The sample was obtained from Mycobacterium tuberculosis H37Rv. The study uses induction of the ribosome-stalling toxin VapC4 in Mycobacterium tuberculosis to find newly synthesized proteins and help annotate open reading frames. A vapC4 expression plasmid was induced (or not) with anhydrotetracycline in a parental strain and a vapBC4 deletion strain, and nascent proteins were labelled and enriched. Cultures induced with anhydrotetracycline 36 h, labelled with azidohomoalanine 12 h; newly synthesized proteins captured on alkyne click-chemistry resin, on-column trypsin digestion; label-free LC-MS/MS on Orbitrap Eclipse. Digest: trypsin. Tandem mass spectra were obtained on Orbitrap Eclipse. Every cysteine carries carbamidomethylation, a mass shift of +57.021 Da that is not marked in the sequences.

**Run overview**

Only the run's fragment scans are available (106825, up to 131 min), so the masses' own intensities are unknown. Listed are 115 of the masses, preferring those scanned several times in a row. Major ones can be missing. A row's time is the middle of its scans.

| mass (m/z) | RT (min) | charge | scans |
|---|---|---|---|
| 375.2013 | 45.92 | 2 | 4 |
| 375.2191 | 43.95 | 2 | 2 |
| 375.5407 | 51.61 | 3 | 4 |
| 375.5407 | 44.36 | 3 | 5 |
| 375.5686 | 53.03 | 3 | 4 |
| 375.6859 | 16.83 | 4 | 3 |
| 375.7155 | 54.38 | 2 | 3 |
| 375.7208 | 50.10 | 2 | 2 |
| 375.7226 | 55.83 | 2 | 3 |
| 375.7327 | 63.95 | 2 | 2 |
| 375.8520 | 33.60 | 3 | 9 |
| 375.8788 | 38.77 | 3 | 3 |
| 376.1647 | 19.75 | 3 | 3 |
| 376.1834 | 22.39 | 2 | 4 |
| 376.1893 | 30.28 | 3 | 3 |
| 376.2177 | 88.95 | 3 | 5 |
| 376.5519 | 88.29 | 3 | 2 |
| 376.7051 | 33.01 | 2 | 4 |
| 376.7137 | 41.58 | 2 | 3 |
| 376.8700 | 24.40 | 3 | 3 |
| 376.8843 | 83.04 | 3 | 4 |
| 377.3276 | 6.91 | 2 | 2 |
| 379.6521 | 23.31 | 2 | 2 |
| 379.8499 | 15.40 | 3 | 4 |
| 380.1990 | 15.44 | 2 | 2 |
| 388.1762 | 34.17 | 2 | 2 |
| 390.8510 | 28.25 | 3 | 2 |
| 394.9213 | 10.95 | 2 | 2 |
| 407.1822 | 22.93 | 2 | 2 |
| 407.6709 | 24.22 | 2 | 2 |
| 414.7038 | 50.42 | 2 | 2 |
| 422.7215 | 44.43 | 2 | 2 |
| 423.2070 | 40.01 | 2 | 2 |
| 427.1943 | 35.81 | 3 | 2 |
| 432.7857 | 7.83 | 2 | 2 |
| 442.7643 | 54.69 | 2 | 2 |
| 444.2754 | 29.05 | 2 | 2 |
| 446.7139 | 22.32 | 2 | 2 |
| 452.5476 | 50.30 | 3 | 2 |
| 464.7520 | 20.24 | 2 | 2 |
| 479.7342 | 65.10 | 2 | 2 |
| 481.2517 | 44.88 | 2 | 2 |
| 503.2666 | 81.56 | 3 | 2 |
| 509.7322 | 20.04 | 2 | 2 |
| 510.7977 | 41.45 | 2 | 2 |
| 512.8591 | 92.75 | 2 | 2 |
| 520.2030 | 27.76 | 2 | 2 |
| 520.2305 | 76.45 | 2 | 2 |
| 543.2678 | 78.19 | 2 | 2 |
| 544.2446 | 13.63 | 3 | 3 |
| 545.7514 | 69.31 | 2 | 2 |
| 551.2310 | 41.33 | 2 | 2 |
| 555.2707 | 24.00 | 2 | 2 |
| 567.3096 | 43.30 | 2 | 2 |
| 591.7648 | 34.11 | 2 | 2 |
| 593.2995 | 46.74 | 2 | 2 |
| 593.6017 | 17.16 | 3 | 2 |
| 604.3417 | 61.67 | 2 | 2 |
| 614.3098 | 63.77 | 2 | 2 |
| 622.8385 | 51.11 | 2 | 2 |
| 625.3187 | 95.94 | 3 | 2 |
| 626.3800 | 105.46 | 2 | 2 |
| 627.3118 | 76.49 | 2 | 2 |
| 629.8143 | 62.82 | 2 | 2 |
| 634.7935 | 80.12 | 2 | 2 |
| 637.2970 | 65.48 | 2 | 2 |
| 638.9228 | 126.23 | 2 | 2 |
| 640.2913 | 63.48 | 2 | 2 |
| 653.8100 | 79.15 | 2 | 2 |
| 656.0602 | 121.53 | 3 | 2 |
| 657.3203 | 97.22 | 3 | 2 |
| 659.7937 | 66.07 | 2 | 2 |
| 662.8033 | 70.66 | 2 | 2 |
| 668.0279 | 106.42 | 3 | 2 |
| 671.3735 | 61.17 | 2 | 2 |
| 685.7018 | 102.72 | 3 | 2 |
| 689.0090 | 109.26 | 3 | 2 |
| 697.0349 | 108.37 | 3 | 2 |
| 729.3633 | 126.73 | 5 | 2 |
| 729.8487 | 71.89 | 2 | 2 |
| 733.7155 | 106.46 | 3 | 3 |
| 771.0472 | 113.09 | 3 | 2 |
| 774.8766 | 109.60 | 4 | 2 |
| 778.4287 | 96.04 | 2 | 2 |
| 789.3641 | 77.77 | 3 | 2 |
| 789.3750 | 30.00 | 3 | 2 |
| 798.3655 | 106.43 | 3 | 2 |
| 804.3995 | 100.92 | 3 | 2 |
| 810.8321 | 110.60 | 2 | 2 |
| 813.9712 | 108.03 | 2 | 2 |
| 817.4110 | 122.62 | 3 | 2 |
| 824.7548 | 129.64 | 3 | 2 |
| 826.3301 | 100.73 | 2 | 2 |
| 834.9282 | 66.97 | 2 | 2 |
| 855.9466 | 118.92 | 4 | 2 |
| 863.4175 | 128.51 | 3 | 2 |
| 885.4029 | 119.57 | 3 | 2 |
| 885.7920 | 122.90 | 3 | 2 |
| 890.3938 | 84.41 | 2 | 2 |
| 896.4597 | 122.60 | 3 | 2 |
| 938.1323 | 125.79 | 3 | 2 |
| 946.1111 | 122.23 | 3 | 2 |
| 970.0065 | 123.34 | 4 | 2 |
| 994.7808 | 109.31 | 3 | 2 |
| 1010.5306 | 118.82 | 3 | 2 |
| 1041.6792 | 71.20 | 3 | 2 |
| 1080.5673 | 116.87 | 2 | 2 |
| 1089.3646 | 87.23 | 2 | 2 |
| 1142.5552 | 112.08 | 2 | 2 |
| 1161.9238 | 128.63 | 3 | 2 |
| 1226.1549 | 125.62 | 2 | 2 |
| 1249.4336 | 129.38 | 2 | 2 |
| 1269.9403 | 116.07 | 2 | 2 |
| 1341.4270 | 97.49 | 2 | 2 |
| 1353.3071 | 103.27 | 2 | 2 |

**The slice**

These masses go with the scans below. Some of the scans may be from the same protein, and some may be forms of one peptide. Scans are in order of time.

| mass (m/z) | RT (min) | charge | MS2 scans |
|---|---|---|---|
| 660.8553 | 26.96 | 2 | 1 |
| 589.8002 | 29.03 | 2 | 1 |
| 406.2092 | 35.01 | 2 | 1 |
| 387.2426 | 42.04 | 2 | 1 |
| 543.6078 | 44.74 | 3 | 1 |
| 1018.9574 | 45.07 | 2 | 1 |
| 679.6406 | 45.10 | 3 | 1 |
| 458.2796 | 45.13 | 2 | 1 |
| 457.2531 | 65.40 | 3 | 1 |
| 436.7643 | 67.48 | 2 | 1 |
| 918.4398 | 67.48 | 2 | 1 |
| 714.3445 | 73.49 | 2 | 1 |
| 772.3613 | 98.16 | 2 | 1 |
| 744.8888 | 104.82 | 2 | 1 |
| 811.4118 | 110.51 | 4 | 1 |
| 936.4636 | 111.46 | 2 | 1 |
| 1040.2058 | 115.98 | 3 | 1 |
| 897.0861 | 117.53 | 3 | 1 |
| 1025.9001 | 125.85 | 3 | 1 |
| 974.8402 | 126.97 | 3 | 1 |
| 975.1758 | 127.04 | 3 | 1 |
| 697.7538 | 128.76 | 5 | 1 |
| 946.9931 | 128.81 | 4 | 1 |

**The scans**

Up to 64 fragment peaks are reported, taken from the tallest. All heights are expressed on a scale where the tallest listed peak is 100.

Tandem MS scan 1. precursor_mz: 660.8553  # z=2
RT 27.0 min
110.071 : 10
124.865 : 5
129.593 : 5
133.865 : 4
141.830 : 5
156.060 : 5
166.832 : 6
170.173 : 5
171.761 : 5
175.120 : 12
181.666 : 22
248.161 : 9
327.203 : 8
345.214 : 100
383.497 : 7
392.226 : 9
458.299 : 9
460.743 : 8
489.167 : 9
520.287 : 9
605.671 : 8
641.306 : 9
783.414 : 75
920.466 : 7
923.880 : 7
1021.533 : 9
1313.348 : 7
Annotation: 175.120 is y1, 783.414 is y7, 920.466 is y8, 460.743 is y8^2, 1021.533 is y9, 520.287 is b5-H2O, 110.071 is Imm-H
Matches:
1) SLVTHPATTTHR, 90%
Protein: O-succinylhomoserine sulfhydrylase (metZ, P9WGB5)

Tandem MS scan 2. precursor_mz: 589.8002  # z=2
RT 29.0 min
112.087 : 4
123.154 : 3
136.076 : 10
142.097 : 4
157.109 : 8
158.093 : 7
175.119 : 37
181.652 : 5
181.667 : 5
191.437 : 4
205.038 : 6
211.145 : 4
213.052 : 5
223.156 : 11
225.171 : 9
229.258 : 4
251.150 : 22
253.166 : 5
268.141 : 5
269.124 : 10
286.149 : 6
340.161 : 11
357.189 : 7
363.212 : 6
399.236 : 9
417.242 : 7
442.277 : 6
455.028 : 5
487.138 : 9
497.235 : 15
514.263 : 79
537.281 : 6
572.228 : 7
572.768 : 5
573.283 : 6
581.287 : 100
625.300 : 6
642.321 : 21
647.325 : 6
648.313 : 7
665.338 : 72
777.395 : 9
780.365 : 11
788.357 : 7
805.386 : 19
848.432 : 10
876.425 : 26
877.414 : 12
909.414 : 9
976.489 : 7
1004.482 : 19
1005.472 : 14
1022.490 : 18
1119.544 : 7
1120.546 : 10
Annotation: 175.119 is y1, 537.281 is y4, 665.338 is y5, 780.365 is y6, 909.414 is y7, 1022.490 is y8, 399.236 is b3, 514.263 is b4, 642.321 is b5, 805.386 is b6, 876.425 is b7, 1004.482 is b8, 157.109 is y1-H2O, 158.093 is y1-NH3, 286.149 is y2-NH3, 357.189 is y3-NH3, 648.313 is y5-NH3, 1005.472 is y8-NH3, 253.166 is b2-NH3, 497.235 is b4-NH3, 625.300 is b5-NH3, 788.357 is b6-NH3, 777.395 is a6, 848.432 is a7, 976.489 is a8, 581.287 is precursor-NH3^2, 112.087 is Imm-R-NH3, 136.076 is Imm-Y
Matches:
1) RLEDQYAQR, 99%
Protein: Phage shock protein A (IM30) (Rv1638A, L7N673)

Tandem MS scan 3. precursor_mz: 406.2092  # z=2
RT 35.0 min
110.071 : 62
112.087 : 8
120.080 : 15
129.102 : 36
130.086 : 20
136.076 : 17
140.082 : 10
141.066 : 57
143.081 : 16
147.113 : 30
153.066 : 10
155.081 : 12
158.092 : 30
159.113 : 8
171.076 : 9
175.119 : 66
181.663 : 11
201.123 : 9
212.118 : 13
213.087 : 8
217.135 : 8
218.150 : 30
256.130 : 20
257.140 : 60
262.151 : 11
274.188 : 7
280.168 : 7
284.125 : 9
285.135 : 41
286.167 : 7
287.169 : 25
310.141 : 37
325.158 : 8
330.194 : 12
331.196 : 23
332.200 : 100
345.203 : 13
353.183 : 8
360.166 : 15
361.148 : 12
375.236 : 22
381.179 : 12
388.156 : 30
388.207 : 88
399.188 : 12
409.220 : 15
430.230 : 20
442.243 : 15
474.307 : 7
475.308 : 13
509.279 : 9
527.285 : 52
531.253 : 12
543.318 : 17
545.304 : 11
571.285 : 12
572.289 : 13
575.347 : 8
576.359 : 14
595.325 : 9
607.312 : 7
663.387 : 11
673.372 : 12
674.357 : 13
Annotation: 147.113 is y1, 218.150 is y2, 430.230 is y4, 527.285 is y5, 674.357 is y6, 285.135 is b2, 129.102 is y1-H2O, 130.086 is y1-NH3, 201.123 is y2-NH3, 257.140 is a2, 284.125 is internal PDA, 310.141 is internal PPD, 381.179 is internal PPDA, 110.071 is Imm-H, 120.080 is Imm-F
Matches:
1) HFPPDAK, 98%
Protein: Probable zinc metalloprotease Zmp1 (zmp1, I6X8R2)

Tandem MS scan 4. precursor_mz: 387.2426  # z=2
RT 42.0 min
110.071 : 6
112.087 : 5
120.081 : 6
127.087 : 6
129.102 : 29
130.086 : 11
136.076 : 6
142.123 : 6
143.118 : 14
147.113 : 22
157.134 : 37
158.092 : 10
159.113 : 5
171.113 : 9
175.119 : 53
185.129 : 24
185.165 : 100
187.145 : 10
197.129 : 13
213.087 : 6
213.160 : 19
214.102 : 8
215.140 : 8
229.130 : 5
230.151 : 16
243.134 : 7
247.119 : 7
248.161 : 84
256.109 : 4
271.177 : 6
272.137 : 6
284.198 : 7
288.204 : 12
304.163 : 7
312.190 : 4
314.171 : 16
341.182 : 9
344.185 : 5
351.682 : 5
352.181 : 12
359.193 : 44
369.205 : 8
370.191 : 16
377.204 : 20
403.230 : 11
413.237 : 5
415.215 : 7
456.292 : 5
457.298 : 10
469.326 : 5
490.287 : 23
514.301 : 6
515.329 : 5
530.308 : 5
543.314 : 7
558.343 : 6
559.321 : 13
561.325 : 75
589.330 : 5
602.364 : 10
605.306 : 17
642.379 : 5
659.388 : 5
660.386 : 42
Annotation: 147.113 is y1, 248.161 is y2, 377.204 is y3, 490.287 is y4, 561.325 is y5, 213.160 is b2, 284.198 is b3, 129.102 is y1-H2O, 130.086 is y1-NH3, 230.151 is y2-H2O, 359.193 is y3-H2O, 543.314 is y5-H2O, 642.379 is y6-H2O, 185.165 is a2, 143.118 is internal VA-CO, 157.134 is internal AL-CO, 171.113 is internal VA, 185.129 is internal AL, 215.140 is internal LE-CO, 243.134 is internal LE, 314.171 is internal ALE, 344.185 is internal LET, 413.237 is internal VALE
Matches:
1) IVALETK, 99%
Protein: Probable zinc metalloprotease Zmp1 (zmp1, I6X8R2)

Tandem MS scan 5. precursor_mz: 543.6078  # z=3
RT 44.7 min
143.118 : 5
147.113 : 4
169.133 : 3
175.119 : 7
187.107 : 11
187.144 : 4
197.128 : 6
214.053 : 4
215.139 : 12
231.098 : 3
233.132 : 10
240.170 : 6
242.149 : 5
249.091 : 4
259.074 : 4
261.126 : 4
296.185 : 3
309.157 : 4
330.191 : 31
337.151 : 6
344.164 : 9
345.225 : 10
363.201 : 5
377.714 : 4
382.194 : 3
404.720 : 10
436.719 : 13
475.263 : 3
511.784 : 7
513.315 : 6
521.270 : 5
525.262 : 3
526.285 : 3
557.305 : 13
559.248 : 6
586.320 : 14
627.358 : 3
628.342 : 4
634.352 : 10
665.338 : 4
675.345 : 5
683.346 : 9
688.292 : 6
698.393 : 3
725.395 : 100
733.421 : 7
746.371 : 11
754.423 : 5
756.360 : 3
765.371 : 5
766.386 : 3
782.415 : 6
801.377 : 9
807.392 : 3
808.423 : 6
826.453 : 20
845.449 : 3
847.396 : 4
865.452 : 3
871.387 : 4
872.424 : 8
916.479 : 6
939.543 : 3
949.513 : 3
Annotation: 147.113 is y1, 586.320 is y5, 847.396 is y7, 765.371 is y14^2, 683.346 is b7, 782.415 is b8, 756.360 is y14-H2O^2, 665.338 is b7-H2O, 865.452 is b9-H2O, 754.423 is a8
Matches:
1) VGARPDSVTCPDNLK, 90%
Protein: DUF4333 domain-containing protein (Rv3033, I6YAY5)
Probable co-eluting peptide: ITM(+15.99)PAPDGIR, charge 2, m/z 543.78; its peaks: 175.119 is y1, 215.139 is b2, 345.225 is y3, 557.305 is y5, 628.342 is y6, 725.395 is y7, 872.424 is y8

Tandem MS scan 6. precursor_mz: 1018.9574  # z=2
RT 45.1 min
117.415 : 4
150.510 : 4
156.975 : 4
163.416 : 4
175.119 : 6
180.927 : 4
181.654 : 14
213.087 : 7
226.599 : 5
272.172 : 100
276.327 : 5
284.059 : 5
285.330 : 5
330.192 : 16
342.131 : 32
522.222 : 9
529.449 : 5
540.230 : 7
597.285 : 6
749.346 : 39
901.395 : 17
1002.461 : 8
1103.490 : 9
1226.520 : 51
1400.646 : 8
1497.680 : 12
Annotation: 175.119 is y1, 272.172 is y2, 901.395 is y8, 1002.461 is y9, 1103.490 is y10, 1400.646 is y13, 1497.680 is y14, 749.346 is y14^2, 213.087 is b2, 342.131 is b3, 540.230 is b5, 522.222 is b5-H2O, 597.285 is internal PPEATT
Matches:
1) PDEPTPPEATTPNSESDPR, 99%
Protein: Phage shock protein A (IM30) (Rv1638A, L7N673)

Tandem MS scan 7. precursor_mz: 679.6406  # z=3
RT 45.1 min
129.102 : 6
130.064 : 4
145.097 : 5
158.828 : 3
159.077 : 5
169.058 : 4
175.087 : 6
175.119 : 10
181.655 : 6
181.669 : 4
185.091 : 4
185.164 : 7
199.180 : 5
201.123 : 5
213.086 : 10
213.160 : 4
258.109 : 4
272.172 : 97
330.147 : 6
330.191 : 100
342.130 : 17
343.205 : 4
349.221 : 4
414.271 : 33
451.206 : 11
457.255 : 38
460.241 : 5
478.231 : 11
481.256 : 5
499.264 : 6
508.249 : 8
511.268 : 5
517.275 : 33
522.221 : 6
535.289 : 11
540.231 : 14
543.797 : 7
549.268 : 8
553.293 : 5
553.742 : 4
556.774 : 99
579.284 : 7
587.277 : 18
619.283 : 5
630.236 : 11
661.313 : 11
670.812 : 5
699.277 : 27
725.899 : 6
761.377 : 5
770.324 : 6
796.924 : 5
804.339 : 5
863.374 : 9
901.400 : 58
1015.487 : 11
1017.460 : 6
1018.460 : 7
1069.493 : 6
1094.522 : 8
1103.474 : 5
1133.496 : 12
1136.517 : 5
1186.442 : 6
The same neutral mass as scan 6, in a different charge state and at about the same time. Shared peaks include that scan's b2, b3, b5, y1, y2 and y8.
Annotation: 175.119 is y1, 272.172 is y2, 804.339 is y7, 901.400 is y8, 451.206 is y8^2, 213.086 is b2, 342.130 is b3, 540.231 is b5, 863.374 is b8, 1136.517 is b11, 522.221 is b5-H2O, 619.283 is b6-H2O, 1017.460 is b10-H2O, 185.091 is a2, 630.236 is internal PNSESD, 1018.460 is b10-H2O 13C
Matches:
1) PDEPTPPEATTPNSESDPR, 90%
Protein: Phage shock protein A (IM30) (Rv1638A, L7N673)

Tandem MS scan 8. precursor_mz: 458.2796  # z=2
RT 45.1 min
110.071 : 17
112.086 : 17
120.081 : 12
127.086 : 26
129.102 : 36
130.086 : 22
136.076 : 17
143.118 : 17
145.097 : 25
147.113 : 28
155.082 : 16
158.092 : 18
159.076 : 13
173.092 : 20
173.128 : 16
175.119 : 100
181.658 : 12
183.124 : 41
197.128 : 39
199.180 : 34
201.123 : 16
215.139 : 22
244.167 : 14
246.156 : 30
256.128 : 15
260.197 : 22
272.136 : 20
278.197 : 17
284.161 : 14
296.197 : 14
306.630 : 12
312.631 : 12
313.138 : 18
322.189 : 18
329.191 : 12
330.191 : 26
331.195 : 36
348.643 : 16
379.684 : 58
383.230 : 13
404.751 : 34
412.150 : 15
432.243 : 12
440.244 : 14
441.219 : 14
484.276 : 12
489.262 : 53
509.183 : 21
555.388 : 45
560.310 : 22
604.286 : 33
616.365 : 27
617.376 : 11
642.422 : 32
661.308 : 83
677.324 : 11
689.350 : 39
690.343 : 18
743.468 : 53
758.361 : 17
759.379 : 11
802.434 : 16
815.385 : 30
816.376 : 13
Annotation: 147.113 is y1, 260.197 is y2, 555.388 is y5, 278.197 is y5^2, 642.422 is y6, 743.468 is y7, 173.092 is b2, 129.102 is y1-H2O, 130.086 is y1-NH3, 155.082 is b2-H2O, 256.128 is b3-H2O, 145.097 is a2
Matches:
1) ATTSPVVIK, 99%
Protein: Low molecular weight protein antigen 6 cfp6 (cfp6, A0A0E8NJ55)

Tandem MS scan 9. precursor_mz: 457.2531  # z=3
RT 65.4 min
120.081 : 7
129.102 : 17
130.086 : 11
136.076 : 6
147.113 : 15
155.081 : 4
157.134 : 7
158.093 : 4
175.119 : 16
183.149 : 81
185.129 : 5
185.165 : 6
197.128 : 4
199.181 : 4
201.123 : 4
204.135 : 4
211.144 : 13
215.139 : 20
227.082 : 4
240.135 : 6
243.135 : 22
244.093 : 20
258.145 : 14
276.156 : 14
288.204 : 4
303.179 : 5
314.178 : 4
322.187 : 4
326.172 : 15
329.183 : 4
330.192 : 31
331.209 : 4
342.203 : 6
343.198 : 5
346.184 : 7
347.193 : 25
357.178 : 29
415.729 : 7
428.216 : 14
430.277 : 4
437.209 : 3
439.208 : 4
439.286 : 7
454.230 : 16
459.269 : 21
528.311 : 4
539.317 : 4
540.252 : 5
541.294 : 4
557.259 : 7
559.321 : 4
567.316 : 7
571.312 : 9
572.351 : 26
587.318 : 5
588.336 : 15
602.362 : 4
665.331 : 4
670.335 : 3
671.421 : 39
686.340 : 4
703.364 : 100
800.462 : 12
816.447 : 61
Annotation: 175.119 is y1, 331.209 is y3, 430.277 is y4, 602.362 is y6, 185.129 is b2, 454.230 is b5, 158.093 is y1-NH3, 157.134 is a2
Matches:
1) ALPDGVSQATVGVR, 90%
Protein: O-succinylhomoserine sulfhydrylase (metZ, P9WGB5)

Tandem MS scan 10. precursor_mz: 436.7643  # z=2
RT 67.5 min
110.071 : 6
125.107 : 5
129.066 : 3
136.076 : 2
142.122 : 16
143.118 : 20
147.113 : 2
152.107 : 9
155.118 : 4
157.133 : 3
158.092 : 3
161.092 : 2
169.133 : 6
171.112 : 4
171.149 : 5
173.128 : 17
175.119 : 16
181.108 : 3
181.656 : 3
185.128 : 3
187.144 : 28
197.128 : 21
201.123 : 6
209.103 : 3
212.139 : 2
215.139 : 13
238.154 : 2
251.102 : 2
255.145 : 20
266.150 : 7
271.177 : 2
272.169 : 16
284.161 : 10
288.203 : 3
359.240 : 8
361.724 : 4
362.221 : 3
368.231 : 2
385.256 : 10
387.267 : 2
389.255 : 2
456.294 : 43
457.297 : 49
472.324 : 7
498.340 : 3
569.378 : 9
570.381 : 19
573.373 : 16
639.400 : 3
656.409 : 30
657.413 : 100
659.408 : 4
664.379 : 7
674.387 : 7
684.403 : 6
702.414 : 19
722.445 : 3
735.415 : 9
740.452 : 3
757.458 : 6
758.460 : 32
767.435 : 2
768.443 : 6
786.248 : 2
Annotation: 175.119 is y1, 288.203 is y2, 359.240 is y3, 472.324 is y4, 573.373 is y5, 702.414 is y6, 171.112 is b2, 158.092 is y1-NH3, 271.177 is y2-NH3, 684.403 is y6-H2O, 143.118 is a2
Matches:
1) GLETLAIR, 99%
Protein: O-succinylhomoserine sulfhydrylase (metZ, P9WGB5)
Probable co-eluting peptide: LTSIALPR, charge 2, m/z 435.77; its peaks: 215.139 is b2, 385.256 is y3, 456.294 is y4, 569.378 is y5, 656.409 is y6, 757.458 is y7

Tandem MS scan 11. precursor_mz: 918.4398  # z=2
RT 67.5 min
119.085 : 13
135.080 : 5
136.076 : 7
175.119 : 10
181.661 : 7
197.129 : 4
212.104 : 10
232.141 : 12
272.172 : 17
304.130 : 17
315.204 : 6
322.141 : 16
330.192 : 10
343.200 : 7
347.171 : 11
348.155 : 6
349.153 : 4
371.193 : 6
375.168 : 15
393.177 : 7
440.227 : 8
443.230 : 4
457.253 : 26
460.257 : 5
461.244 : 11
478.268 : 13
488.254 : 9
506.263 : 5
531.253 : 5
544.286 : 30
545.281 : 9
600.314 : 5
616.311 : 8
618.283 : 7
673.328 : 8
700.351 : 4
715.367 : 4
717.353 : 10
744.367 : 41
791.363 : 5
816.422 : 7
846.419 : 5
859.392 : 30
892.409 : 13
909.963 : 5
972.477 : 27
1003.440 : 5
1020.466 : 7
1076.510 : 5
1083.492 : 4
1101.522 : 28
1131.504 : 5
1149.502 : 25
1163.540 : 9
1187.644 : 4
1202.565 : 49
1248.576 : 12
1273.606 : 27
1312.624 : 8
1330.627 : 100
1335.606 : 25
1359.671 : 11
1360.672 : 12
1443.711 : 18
Annotation: 175.119 is y1, 232.141 is y2, 457.253 is y4, 544.286 is y5, 673.328 is y6, 744.367 is y7, 859.392 is y8, 972.477 is y9, 1101.522 is y10, 1202.565 is y11, 1273.606 is y12, 1330.627 is y13, 1443.711 is y14, 322.141 is b3, 393.177 is b4, 506.263 is b5, 440.227 is y4-NH3, 1312.624 is y13-H2O, 304.130 is b3-H2O, 375.168 is b4-H2O, 488.254 is b5-H2O, 616.311 is b7-H2O, 717.353 is b8-H2O, 478.268 is a5, 343.200 is internal GTAL, 136.076 is Imm-Y
Matches:
1) YGTALGATELDAESPQGR, 99%
Protein: Phage shock protein A (IM30) (Rv1638A, L7N673)
Probable co-eluting peptide: LSSTLSVEQTSELDDGR, charge 2, m/z 918.94; its peaks: 347.171 is y3, 892.409 is y8, 1020.466 is y9, 1149.502 is y10, 1248.576 is y11, 1335.606 is y12

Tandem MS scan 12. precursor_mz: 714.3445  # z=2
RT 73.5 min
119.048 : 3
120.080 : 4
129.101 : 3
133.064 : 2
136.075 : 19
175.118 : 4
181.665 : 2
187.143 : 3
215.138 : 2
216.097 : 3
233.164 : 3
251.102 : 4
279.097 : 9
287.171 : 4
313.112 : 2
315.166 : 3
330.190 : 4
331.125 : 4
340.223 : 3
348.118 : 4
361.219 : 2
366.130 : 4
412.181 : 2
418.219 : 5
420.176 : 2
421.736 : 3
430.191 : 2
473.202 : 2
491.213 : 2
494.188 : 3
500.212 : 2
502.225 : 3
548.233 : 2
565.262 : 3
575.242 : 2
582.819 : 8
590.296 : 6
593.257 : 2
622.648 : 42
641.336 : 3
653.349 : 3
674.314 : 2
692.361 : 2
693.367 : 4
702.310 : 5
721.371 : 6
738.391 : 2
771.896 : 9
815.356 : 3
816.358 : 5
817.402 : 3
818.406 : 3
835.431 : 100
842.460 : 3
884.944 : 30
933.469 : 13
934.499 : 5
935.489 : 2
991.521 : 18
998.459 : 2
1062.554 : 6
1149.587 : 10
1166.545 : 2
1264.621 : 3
Annotation: 175.118 is y1, 361.219 is y3, 835.431 is y7, 418.219 is y7^2, 934.499 is y8, 991.521 is y9, 1062.554 is y10, 1149.587 is y11, 1264.621 is y12, 279.097 is b2, 366.130 is b3, 494.188 is b5, 593.257 is b6, 818.406 is y7-NH3, 348.118 is b3-H2O, 575.242 is b6-H2O, 251.102 is a2, 565.262 is a6, 216.097 is internal SAG, 315.166 is internal SAGV, 331.125 is internal DSAG, 120.080 is Imm-F, 136.075 is Imm-Y
Matches:
1) YDSAGVPTFESVR, 99%
Protein: Phage shock protein A (IM30) (Rv1638A, L7N673)

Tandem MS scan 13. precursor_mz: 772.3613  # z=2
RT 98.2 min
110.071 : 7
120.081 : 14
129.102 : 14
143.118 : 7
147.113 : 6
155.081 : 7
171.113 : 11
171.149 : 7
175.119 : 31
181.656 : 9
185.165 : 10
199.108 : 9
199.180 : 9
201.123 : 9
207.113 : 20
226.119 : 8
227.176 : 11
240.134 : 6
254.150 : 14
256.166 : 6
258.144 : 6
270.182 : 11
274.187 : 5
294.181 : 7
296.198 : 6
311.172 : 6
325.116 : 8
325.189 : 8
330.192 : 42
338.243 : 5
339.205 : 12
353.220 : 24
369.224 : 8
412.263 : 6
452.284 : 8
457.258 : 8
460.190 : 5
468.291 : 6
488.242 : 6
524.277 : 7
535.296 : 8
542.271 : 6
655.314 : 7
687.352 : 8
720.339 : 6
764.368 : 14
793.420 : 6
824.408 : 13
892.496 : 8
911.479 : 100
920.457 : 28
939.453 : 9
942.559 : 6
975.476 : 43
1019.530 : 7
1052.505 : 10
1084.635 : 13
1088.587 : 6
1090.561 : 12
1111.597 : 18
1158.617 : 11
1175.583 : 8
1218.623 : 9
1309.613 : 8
Annotation: 175.119 is y1, 524.277 is y4, 687.352 is y5, 824.408 is y6, 1052.505 is y8, 1309.613 is y11, 655.314 is y11^2, 720.339 is y12-NH3^2, 207.113 is a2, 110.071 is Imm-H, 120.081 is Imm-F
Matches:
1) SFAGELDHYVYSR, 98%
Protein: O-succinylhomoserine sulfhydrylase (metZ, P9WGB5)

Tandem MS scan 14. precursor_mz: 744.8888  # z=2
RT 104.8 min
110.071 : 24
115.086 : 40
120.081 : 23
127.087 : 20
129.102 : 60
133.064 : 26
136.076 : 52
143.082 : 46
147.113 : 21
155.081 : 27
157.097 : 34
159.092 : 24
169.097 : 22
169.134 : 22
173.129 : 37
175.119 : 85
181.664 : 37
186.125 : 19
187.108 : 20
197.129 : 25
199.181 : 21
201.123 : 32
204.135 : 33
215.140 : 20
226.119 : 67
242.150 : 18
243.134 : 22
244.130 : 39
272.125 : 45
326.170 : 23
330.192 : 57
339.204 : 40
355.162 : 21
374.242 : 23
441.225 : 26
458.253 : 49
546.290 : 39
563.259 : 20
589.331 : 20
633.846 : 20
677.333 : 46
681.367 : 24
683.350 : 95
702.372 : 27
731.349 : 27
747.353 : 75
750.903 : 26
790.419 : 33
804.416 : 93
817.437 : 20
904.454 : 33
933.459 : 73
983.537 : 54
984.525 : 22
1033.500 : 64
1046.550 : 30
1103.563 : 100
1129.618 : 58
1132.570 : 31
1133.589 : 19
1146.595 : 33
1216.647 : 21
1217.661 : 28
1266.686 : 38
Annotation: 147.113 is y1, 204.135 is y2, 374.242 is y4, 546.290 is y6, 677.333 is y7, 790.419 is y8, 904.454 is y9, 1033.500 is y10, 1132.570 is y11, 157.097 is b2, 244.130 is b3, 186.125 is y2-H2O, 187.108 is y2-NH3, 226.119 is b3-H2O, 339.204 is b4-H2O, 129.102 is a2
Matches:
1) GVSLVENLMGDAVGK, 99%
Protein: Probable zinc metalloprotease Zmp1 (zmp1, I6X8R2)
Probable co-eluting peptide: AAELGLEGAAFPWR, charge 2, m/z 744.39; its peaks: 143.082 is b2, 175.119 is y1, 272.125 is b3, 458.253 is y3, 804.416 is y7, 933.459 is y8, 1046.550 is y9, 1103.563 is y10, 1216.647 is y11

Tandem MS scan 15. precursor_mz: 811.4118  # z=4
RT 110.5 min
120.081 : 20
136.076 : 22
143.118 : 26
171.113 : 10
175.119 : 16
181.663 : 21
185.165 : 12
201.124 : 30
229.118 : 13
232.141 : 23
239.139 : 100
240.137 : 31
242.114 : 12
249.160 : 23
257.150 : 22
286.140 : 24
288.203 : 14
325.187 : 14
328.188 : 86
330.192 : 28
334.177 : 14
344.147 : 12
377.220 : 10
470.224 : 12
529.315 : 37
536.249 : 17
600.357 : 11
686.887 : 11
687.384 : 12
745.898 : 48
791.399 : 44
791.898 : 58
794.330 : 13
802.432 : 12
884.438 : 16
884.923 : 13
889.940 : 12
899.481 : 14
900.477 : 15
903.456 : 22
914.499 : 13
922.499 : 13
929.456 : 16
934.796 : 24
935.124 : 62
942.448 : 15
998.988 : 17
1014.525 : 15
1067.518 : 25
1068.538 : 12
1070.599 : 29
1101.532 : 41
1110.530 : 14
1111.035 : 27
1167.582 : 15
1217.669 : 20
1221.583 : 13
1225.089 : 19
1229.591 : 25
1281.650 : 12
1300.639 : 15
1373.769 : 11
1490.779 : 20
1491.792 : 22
Annotation: 175.119 is y1, 232.141 is y2, 899.481 is y8, 1014.525 is y9, 791.399 is y14^2, 884.438 is y16^2, 1110.530 is y20^2, 934.796 is y26^3, 257.150 is b2, 328.188 is b3, 1101.532 is y20-H2O^2, 1300.639 is y24-H2O^2, 239.139 is b2-H2O, 242.114 is internal PSG, 286.140 is internal GID, 344.147 is internal DDL, 470.224 is internal PSGID, 120.081 is Imm-F, 791.898 is y14^2 13C, 900.477 is y8 13C, 935.124 is y26^3 13C, 1111.035 is y20^2 13C
Matches:
1) (+42.01)-TLAIPSGIDLSHIDADARPQDDLFGHVNGR, 90%
Protein: Probable zinc metalloprotease Zmp1 (zmp1, I6X8R2)

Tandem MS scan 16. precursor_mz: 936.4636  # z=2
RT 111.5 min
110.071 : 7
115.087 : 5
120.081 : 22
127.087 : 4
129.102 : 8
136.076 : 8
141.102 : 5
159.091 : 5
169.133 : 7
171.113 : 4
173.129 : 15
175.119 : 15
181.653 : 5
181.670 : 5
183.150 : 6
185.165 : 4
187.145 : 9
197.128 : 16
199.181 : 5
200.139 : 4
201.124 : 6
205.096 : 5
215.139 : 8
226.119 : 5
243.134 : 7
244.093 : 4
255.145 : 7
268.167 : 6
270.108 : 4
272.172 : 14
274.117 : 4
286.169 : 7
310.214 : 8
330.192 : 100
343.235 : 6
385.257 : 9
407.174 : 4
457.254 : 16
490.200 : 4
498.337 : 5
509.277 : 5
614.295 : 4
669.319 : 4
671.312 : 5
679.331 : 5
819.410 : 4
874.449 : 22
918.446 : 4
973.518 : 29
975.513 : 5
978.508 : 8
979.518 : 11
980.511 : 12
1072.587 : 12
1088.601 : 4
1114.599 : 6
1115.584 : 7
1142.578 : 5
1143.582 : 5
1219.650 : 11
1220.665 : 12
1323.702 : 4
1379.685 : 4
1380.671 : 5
Annotation: 175.119 is y1, 272.172 is y2, 385.257 is y3, 498.337 is y4, 874.449 is y7, 973.518 is y8, 1072.587 is y9, 1219.650 is y10, 1379.685 is y11, 201.124 is b2, 255.145 is y2-NH3, 173.129 is a2, 407.174 is internal CFV, 490.200 is internal CSEI, 120.081 is Imm-F
Matches:
1) SLFGSCFVVCSEILPR at M+1, 99%
Protein: O-succinylhomoserine sulfhydrylase (metZ, P9WGB5)

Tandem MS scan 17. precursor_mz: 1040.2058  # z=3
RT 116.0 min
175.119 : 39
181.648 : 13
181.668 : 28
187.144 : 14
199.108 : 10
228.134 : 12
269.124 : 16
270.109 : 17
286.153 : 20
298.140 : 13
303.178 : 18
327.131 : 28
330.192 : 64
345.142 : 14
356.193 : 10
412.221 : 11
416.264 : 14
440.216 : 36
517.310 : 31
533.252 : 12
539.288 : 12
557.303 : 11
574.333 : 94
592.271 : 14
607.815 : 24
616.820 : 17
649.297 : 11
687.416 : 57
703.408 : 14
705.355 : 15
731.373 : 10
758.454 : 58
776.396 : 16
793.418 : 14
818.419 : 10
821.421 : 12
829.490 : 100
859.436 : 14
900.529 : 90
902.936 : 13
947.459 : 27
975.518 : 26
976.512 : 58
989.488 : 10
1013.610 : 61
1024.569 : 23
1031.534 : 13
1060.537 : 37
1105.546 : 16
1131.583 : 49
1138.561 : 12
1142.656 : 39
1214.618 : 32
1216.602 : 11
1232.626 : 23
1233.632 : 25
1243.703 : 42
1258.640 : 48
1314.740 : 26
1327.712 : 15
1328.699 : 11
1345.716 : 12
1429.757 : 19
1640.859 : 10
Annotation: 175.119 is y1, 303.178 is y2, 416.264 is y3, 517.310 is y4, 574.333 is y5, 687.416 is y6, 758.454 is y7, 829.490 is y8, 900.529 is y9, 1013.610 is y10, 1142.656 is y11, 1243.703 is y12, 1314.740 is y13, 1429.757 is y14, 228.134 is b3, 356.193 is b4, 818.419 is b8, 947.459 is b9, 1060.537 is b10, 1131.583 is b11, 1232.626 is b12, 616.820 is b12^2, 1345.716 is b13, 902.936 is b18^2, 1216.602 is b25^2, 286.153 is y2-NH3, 557.303 is y5-NH3, 1640.859 is y17-H2O, 821.421 is y17-NH3^2, 1214.618 is b12-H2O, 607.815 is b12-H2O^2, 1327.712 is b13-H2O, 1328.699 is b13-NH3, 345.142 is internal DSAA, 592.271 is internal PLHDE, 705.355 is internal PLHDEL, 1233.632 is b12 13C
Matches:
1) AGVQPLHDELATIDSAADATELAAALGTLQR, 99%
Protein: Probable zinc metalloprotease Zmp1 (zmp1, I6X8R2)

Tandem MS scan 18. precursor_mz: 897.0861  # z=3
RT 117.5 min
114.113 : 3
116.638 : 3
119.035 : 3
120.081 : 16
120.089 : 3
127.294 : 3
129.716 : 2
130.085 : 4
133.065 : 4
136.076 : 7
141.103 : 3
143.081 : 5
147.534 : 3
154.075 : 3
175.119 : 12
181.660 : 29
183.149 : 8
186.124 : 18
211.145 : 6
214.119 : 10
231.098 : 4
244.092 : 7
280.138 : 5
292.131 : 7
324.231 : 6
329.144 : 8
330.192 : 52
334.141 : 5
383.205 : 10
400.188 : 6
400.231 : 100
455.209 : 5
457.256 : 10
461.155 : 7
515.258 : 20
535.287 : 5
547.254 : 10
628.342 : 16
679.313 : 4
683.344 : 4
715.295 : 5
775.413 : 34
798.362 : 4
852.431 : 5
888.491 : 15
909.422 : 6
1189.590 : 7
Annotation: 175.119 is y1, 400.231 is y3, 515.258 is y4, 628.342 is y5, 775.413 is y6, 888.491 is y7, 1189.590 is y10, 214.119 is b2, 329.144 is b3, 400.188 is b4, 547.254 is b5, 909.422 is b8, 383.205 is y3-NH3, 186.124 is a2, 231.098 is internal TE, 292.131 is internal YQ, 334.141 is internal DAF, 461.155 is internal TEDD, 120.081 is Imm-F, 136.076 is Imm-Y
Matches:
1) NVDAFYQAFDVTEDDALFLDPQR, 99%
Protein: Probable zinc metalloprotease Zmp1 (zmp1, I6X8R2)

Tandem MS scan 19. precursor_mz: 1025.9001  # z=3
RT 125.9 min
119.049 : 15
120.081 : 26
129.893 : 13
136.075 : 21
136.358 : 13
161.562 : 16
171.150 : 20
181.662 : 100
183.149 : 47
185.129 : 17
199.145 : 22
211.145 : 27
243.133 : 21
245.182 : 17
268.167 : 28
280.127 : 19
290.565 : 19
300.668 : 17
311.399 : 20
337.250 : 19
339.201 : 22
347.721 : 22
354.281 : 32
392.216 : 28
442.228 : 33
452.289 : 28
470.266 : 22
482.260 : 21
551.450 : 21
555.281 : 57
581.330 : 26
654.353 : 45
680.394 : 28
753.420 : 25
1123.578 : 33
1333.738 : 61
Annotation: 392.216 is y4, 555.281 is y5, 654.353 is y6, 753.420 is y7, 1333.738 is y13, 199.145 is b2, 171.150 is a2, 268.167 is internal PLG, 452.289 is internal PLLQ, 581.330 is internal PLGVDV, 120.081 is Imm-F, 136.075 is Imm-Y
Matches:
1) VVLDNVFATPLLQQGFPLGVDVVVYSGTK, 90%
Protein: O-succinylhomoserine sulfhydrylase (metZ, P9WGB5)

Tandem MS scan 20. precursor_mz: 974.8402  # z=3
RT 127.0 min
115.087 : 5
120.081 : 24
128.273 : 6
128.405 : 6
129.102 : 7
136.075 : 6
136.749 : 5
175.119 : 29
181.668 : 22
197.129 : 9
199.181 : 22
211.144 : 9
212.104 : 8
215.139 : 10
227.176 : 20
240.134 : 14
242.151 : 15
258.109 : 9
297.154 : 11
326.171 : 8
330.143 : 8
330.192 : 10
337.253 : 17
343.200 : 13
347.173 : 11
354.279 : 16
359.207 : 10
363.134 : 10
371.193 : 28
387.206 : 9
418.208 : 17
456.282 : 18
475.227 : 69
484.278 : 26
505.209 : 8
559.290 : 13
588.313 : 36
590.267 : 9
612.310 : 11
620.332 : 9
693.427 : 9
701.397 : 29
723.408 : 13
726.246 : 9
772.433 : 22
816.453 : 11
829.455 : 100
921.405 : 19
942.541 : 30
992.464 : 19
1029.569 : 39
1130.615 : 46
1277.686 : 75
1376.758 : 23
Annotation: 175.119 is y1, 347.173 is y3, 418.208 is y4, 475.227 is y5, 588.313 is y6, 701.397 is y7, 772.433 is y8, 829.455 is y9, 942.541 is y10, 1029.569 is y11, 1130.615 is y12, 1277.686 is y13, 1376.758 is y14, 227.176 is b2, 484.278 is b5, 723.408 is b8, 330.143 is y3-NH3, 199.181 is a2, 456.282 is a5, 240.134 is internal APA, 242.151 is internal AAV, 258.109 is internal EGA, 363.134 is internal ASGM(+15.99), 371.193 is internal IEGA, 387.206 is internal PAAF, 559.290 is internal PAAFAT, 120.081 is Imm-F
Matches:
1) LIEGAPAAFATASGM(+15.99)AAVFTSLGALLGAGDR, 99%
Protein: O-succinylhomoserine sulfhydrylase (metZ, P9WGB5)

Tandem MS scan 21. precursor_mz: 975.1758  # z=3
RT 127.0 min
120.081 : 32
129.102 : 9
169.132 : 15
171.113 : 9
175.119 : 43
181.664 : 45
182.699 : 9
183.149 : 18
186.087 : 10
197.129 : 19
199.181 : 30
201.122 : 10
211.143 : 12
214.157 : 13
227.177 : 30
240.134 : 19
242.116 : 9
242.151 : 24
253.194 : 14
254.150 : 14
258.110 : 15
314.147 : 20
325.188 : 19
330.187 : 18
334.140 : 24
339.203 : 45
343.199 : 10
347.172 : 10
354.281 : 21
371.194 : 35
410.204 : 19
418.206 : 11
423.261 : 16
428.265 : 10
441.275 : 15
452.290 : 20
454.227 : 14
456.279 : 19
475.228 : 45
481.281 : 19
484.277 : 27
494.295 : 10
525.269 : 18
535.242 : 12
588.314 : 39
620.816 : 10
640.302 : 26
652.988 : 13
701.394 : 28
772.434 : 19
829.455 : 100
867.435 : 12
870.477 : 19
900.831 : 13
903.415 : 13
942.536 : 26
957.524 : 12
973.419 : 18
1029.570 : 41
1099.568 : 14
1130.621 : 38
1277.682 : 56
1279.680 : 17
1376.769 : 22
Annotation: 175.119 is y1, 347.172 is y3, 418.206 is y4, 475.228 is y5, 588.314 is y6, 701.394 is y7, 772.434 is y8, 829.455 is y9, 942.536 is y10, 1029.570 is y11, 1130.621 is y12, 1277.682 is y13, 1376.769 is y14, 227.177 is b2, 484.277 is b5, 870.477 is b9, 199.181 is a2, 171.113 is internal AV, 186.087 is internal GAG, 240.134 is internal APA, 242.151 is internal AAV, 258.110 is internal EGA, 371.194 is internal IEGA, 120.081 is Imm-F
Matches:
1) LIEGAPAAFATASGM(+15.99)AAVFTSLGALLGAGDR at M+1, 99%
Protein: O-succinylhomoserine sulfhydrylase (metZ, P9WGB5)

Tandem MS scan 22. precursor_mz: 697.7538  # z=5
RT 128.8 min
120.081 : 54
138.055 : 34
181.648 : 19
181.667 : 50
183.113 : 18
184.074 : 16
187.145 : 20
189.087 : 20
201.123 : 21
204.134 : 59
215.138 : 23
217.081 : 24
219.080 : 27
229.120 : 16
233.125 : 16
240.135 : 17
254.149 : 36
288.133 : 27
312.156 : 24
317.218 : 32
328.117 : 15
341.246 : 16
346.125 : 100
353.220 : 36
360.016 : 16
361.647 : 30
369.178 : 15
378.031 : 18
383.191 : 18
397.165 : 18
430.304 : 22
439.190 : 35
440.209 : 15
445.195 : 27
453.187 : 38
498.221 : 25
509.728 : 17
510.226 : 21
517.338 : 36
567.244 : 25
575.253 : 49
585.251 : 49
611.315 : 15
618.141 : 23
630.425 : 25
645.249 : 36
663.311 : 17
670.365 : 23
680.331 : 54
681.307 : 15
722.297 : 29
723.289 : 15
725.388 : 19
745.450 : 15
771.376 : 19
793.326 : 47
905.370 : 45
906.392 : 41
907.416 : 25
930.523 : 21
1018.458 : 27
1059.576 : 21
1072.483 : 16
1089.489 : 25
Annotation: no ion series assigned
Matches: not identified

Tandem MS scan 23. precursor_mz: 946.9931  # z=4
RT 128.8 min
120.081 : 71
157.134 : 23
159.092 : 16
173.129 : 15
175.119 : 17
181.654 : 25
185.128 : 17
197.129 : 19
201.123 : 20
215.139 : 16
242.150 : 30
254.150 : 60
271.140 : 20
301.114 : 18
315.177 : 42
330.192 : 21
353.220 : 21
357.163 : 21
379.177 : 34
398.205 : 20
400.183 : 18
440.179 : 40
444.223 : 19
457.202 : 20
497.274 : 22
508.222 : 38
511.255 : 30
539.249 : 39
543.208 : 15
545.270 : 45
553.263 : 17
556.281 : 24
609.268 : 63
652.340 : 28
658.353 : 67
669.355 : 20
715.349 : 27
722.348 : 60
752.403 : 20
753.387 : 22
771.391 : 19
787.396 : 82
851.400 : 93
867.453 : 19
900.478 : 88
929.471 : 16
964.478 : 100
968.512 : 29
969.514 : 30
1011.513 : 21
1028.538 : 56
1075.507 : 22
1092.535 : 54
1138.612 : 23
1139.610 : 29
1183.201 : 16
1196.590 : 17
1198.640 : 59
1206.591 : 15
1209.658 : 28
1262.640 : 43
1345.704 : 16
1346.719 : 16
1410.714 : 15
Annotation: 867.453 is y9, 968.512 is y10, 1138.612 is y12, 1209.658 is y13, 1196.590 is y24^2, 185.128 is b2, 201.123 is y2-NH3, 254.150 is b3-H2O, 353.220 is b4-H2O, 157.134 is a2, 120.081 is Imm-F, 969.514 is y10 13C, 1139.610 is y12 13C
Matches:
1) ALSVPTQAVFFETPSN(+0.98)PMQSLVDIAAVTELAHAAGAK at M+2, 25%
2) ALSVPTQAVFFETPSNPMQSLVDIAAVTELAHAAGAK at M+3, 25%
3) ALSVPTQAVFFETPSNPMQ(+0.98)SLVDIAAVTELAHAAGAK at M+2, 5%
4) something else, 45%
Deamidation and a 13C precursor both add about 1 Da.
Protein: O-succinylhomoserine sulfhydrylase (metZ, P9WGB5), if the peptide is right

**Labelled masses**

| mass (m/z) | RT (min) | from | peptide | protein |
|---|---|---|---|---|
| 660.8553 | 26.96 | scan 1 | SLVTHPATTTHR | metZ |
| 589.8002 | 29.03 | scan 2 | RLEDQYAQR | Phage shock protein A (IM30) (L7N673) |
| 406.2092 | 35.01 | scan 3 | HFPPDAK | zmp1 |
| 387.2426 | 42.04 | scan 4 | IVALETK | zmp1 |
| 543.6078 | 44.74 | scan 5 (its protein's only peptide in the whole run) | VGARPDSVTCPDNLK | DUF4333 domain-containing protein (I6YAY5) (rests on one peptide) |
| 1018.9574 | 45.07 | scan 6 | PDEPTPPEATTPNSESDPR | Phage shock protein A (IM30) (L7N673) |
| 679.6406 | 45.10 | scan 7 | PDEPTPPEATTPNSESDPR | Phage shock protein A (IM30) (L7N673) |
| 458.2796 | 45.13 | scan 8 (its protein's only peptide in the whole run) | ATTSPVVIK | cfp6 (rests on one peptide) |
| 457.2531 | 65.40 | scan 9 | ALPDGVSQATVGVR | metZ |
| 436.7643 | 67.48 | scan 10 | GLETLAIR | metZ |
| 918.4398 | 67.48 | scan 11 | YGTALGATELDAESPQGR | Phage shock protein A (IM30) (L7N673) |
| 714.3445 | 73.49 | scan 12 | YDSAGVPTFESVR | Phage shock protein A (IM30) (L7N673) |
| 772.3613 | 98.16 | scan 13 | SFAGELDHYVYSR | metZ |
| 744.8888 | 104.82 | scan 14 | GVSLVENLMGDAVGK | zmp1 |
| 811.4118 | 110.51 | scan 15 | (+42.01)-TLAIPSGIDLSHIDADARPQDDLFGHVNGR | zmp1 |
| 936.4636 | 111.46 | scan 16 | SLFGSCFVVCSEILPR at M+1 | metZ |
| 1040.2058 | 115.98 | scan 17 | AGVQPLHDELATIDSAADATELAAALGTLQR | zmp1 |
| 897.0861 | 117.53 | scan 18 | NVDAFYQAFDVTEDDALFLDPQR | zmp1 |
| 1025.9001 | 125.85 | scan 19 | VVLDNVFATPLLQQGFPLGVDVVVYSGTK | metZ |
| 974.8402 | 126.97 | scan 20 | LIEGAPAAFATASGM(+15.99)AAVFTSLGALLGAGDR | metZ |
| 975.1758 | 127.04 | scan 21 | LIEGAPAAFATASGM(+15.99)AAVFTSLGALLGAGDR at M+1 | metZ |
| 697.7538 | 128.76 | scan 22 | no label | - |
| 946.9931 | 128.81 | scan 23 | ALSVPTQAVFFETPSN(+0.98)PMQSLVDIAAVTELAHAAGAK at M+2 (only a guess) | metZ, if the peptide is right |

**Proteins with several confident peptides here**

- Scans 1, 9, 10, 13, 16, 19, 20 and 21: 7 peptides of O-succinylhomoserine sulfhydrylase (metZ, P9WGB5). These scans cover residues 12-25, 57-69, 84-114, 120-135, 191-219, 265-272 and 357-368 of its 406 residues. Scan 23 may belong here too.
- Scans 2, 6, 7, 11 and 12: 4 peptides of Phage shock protein A (IM30) (Rv1638A, L7N673). These scans cover residues 2-33 and 40-66 of its 85 residues.
- Scans 3, 4, 14, 15, 17 and 18: 6 peptides of Probable zinc metalloprotease Zmp1 (zmp1, I6X8R2). These scans cover residues 2-31, 96-126, 202-208, 328-342, 348-354 and 635-657 of its 663 residues.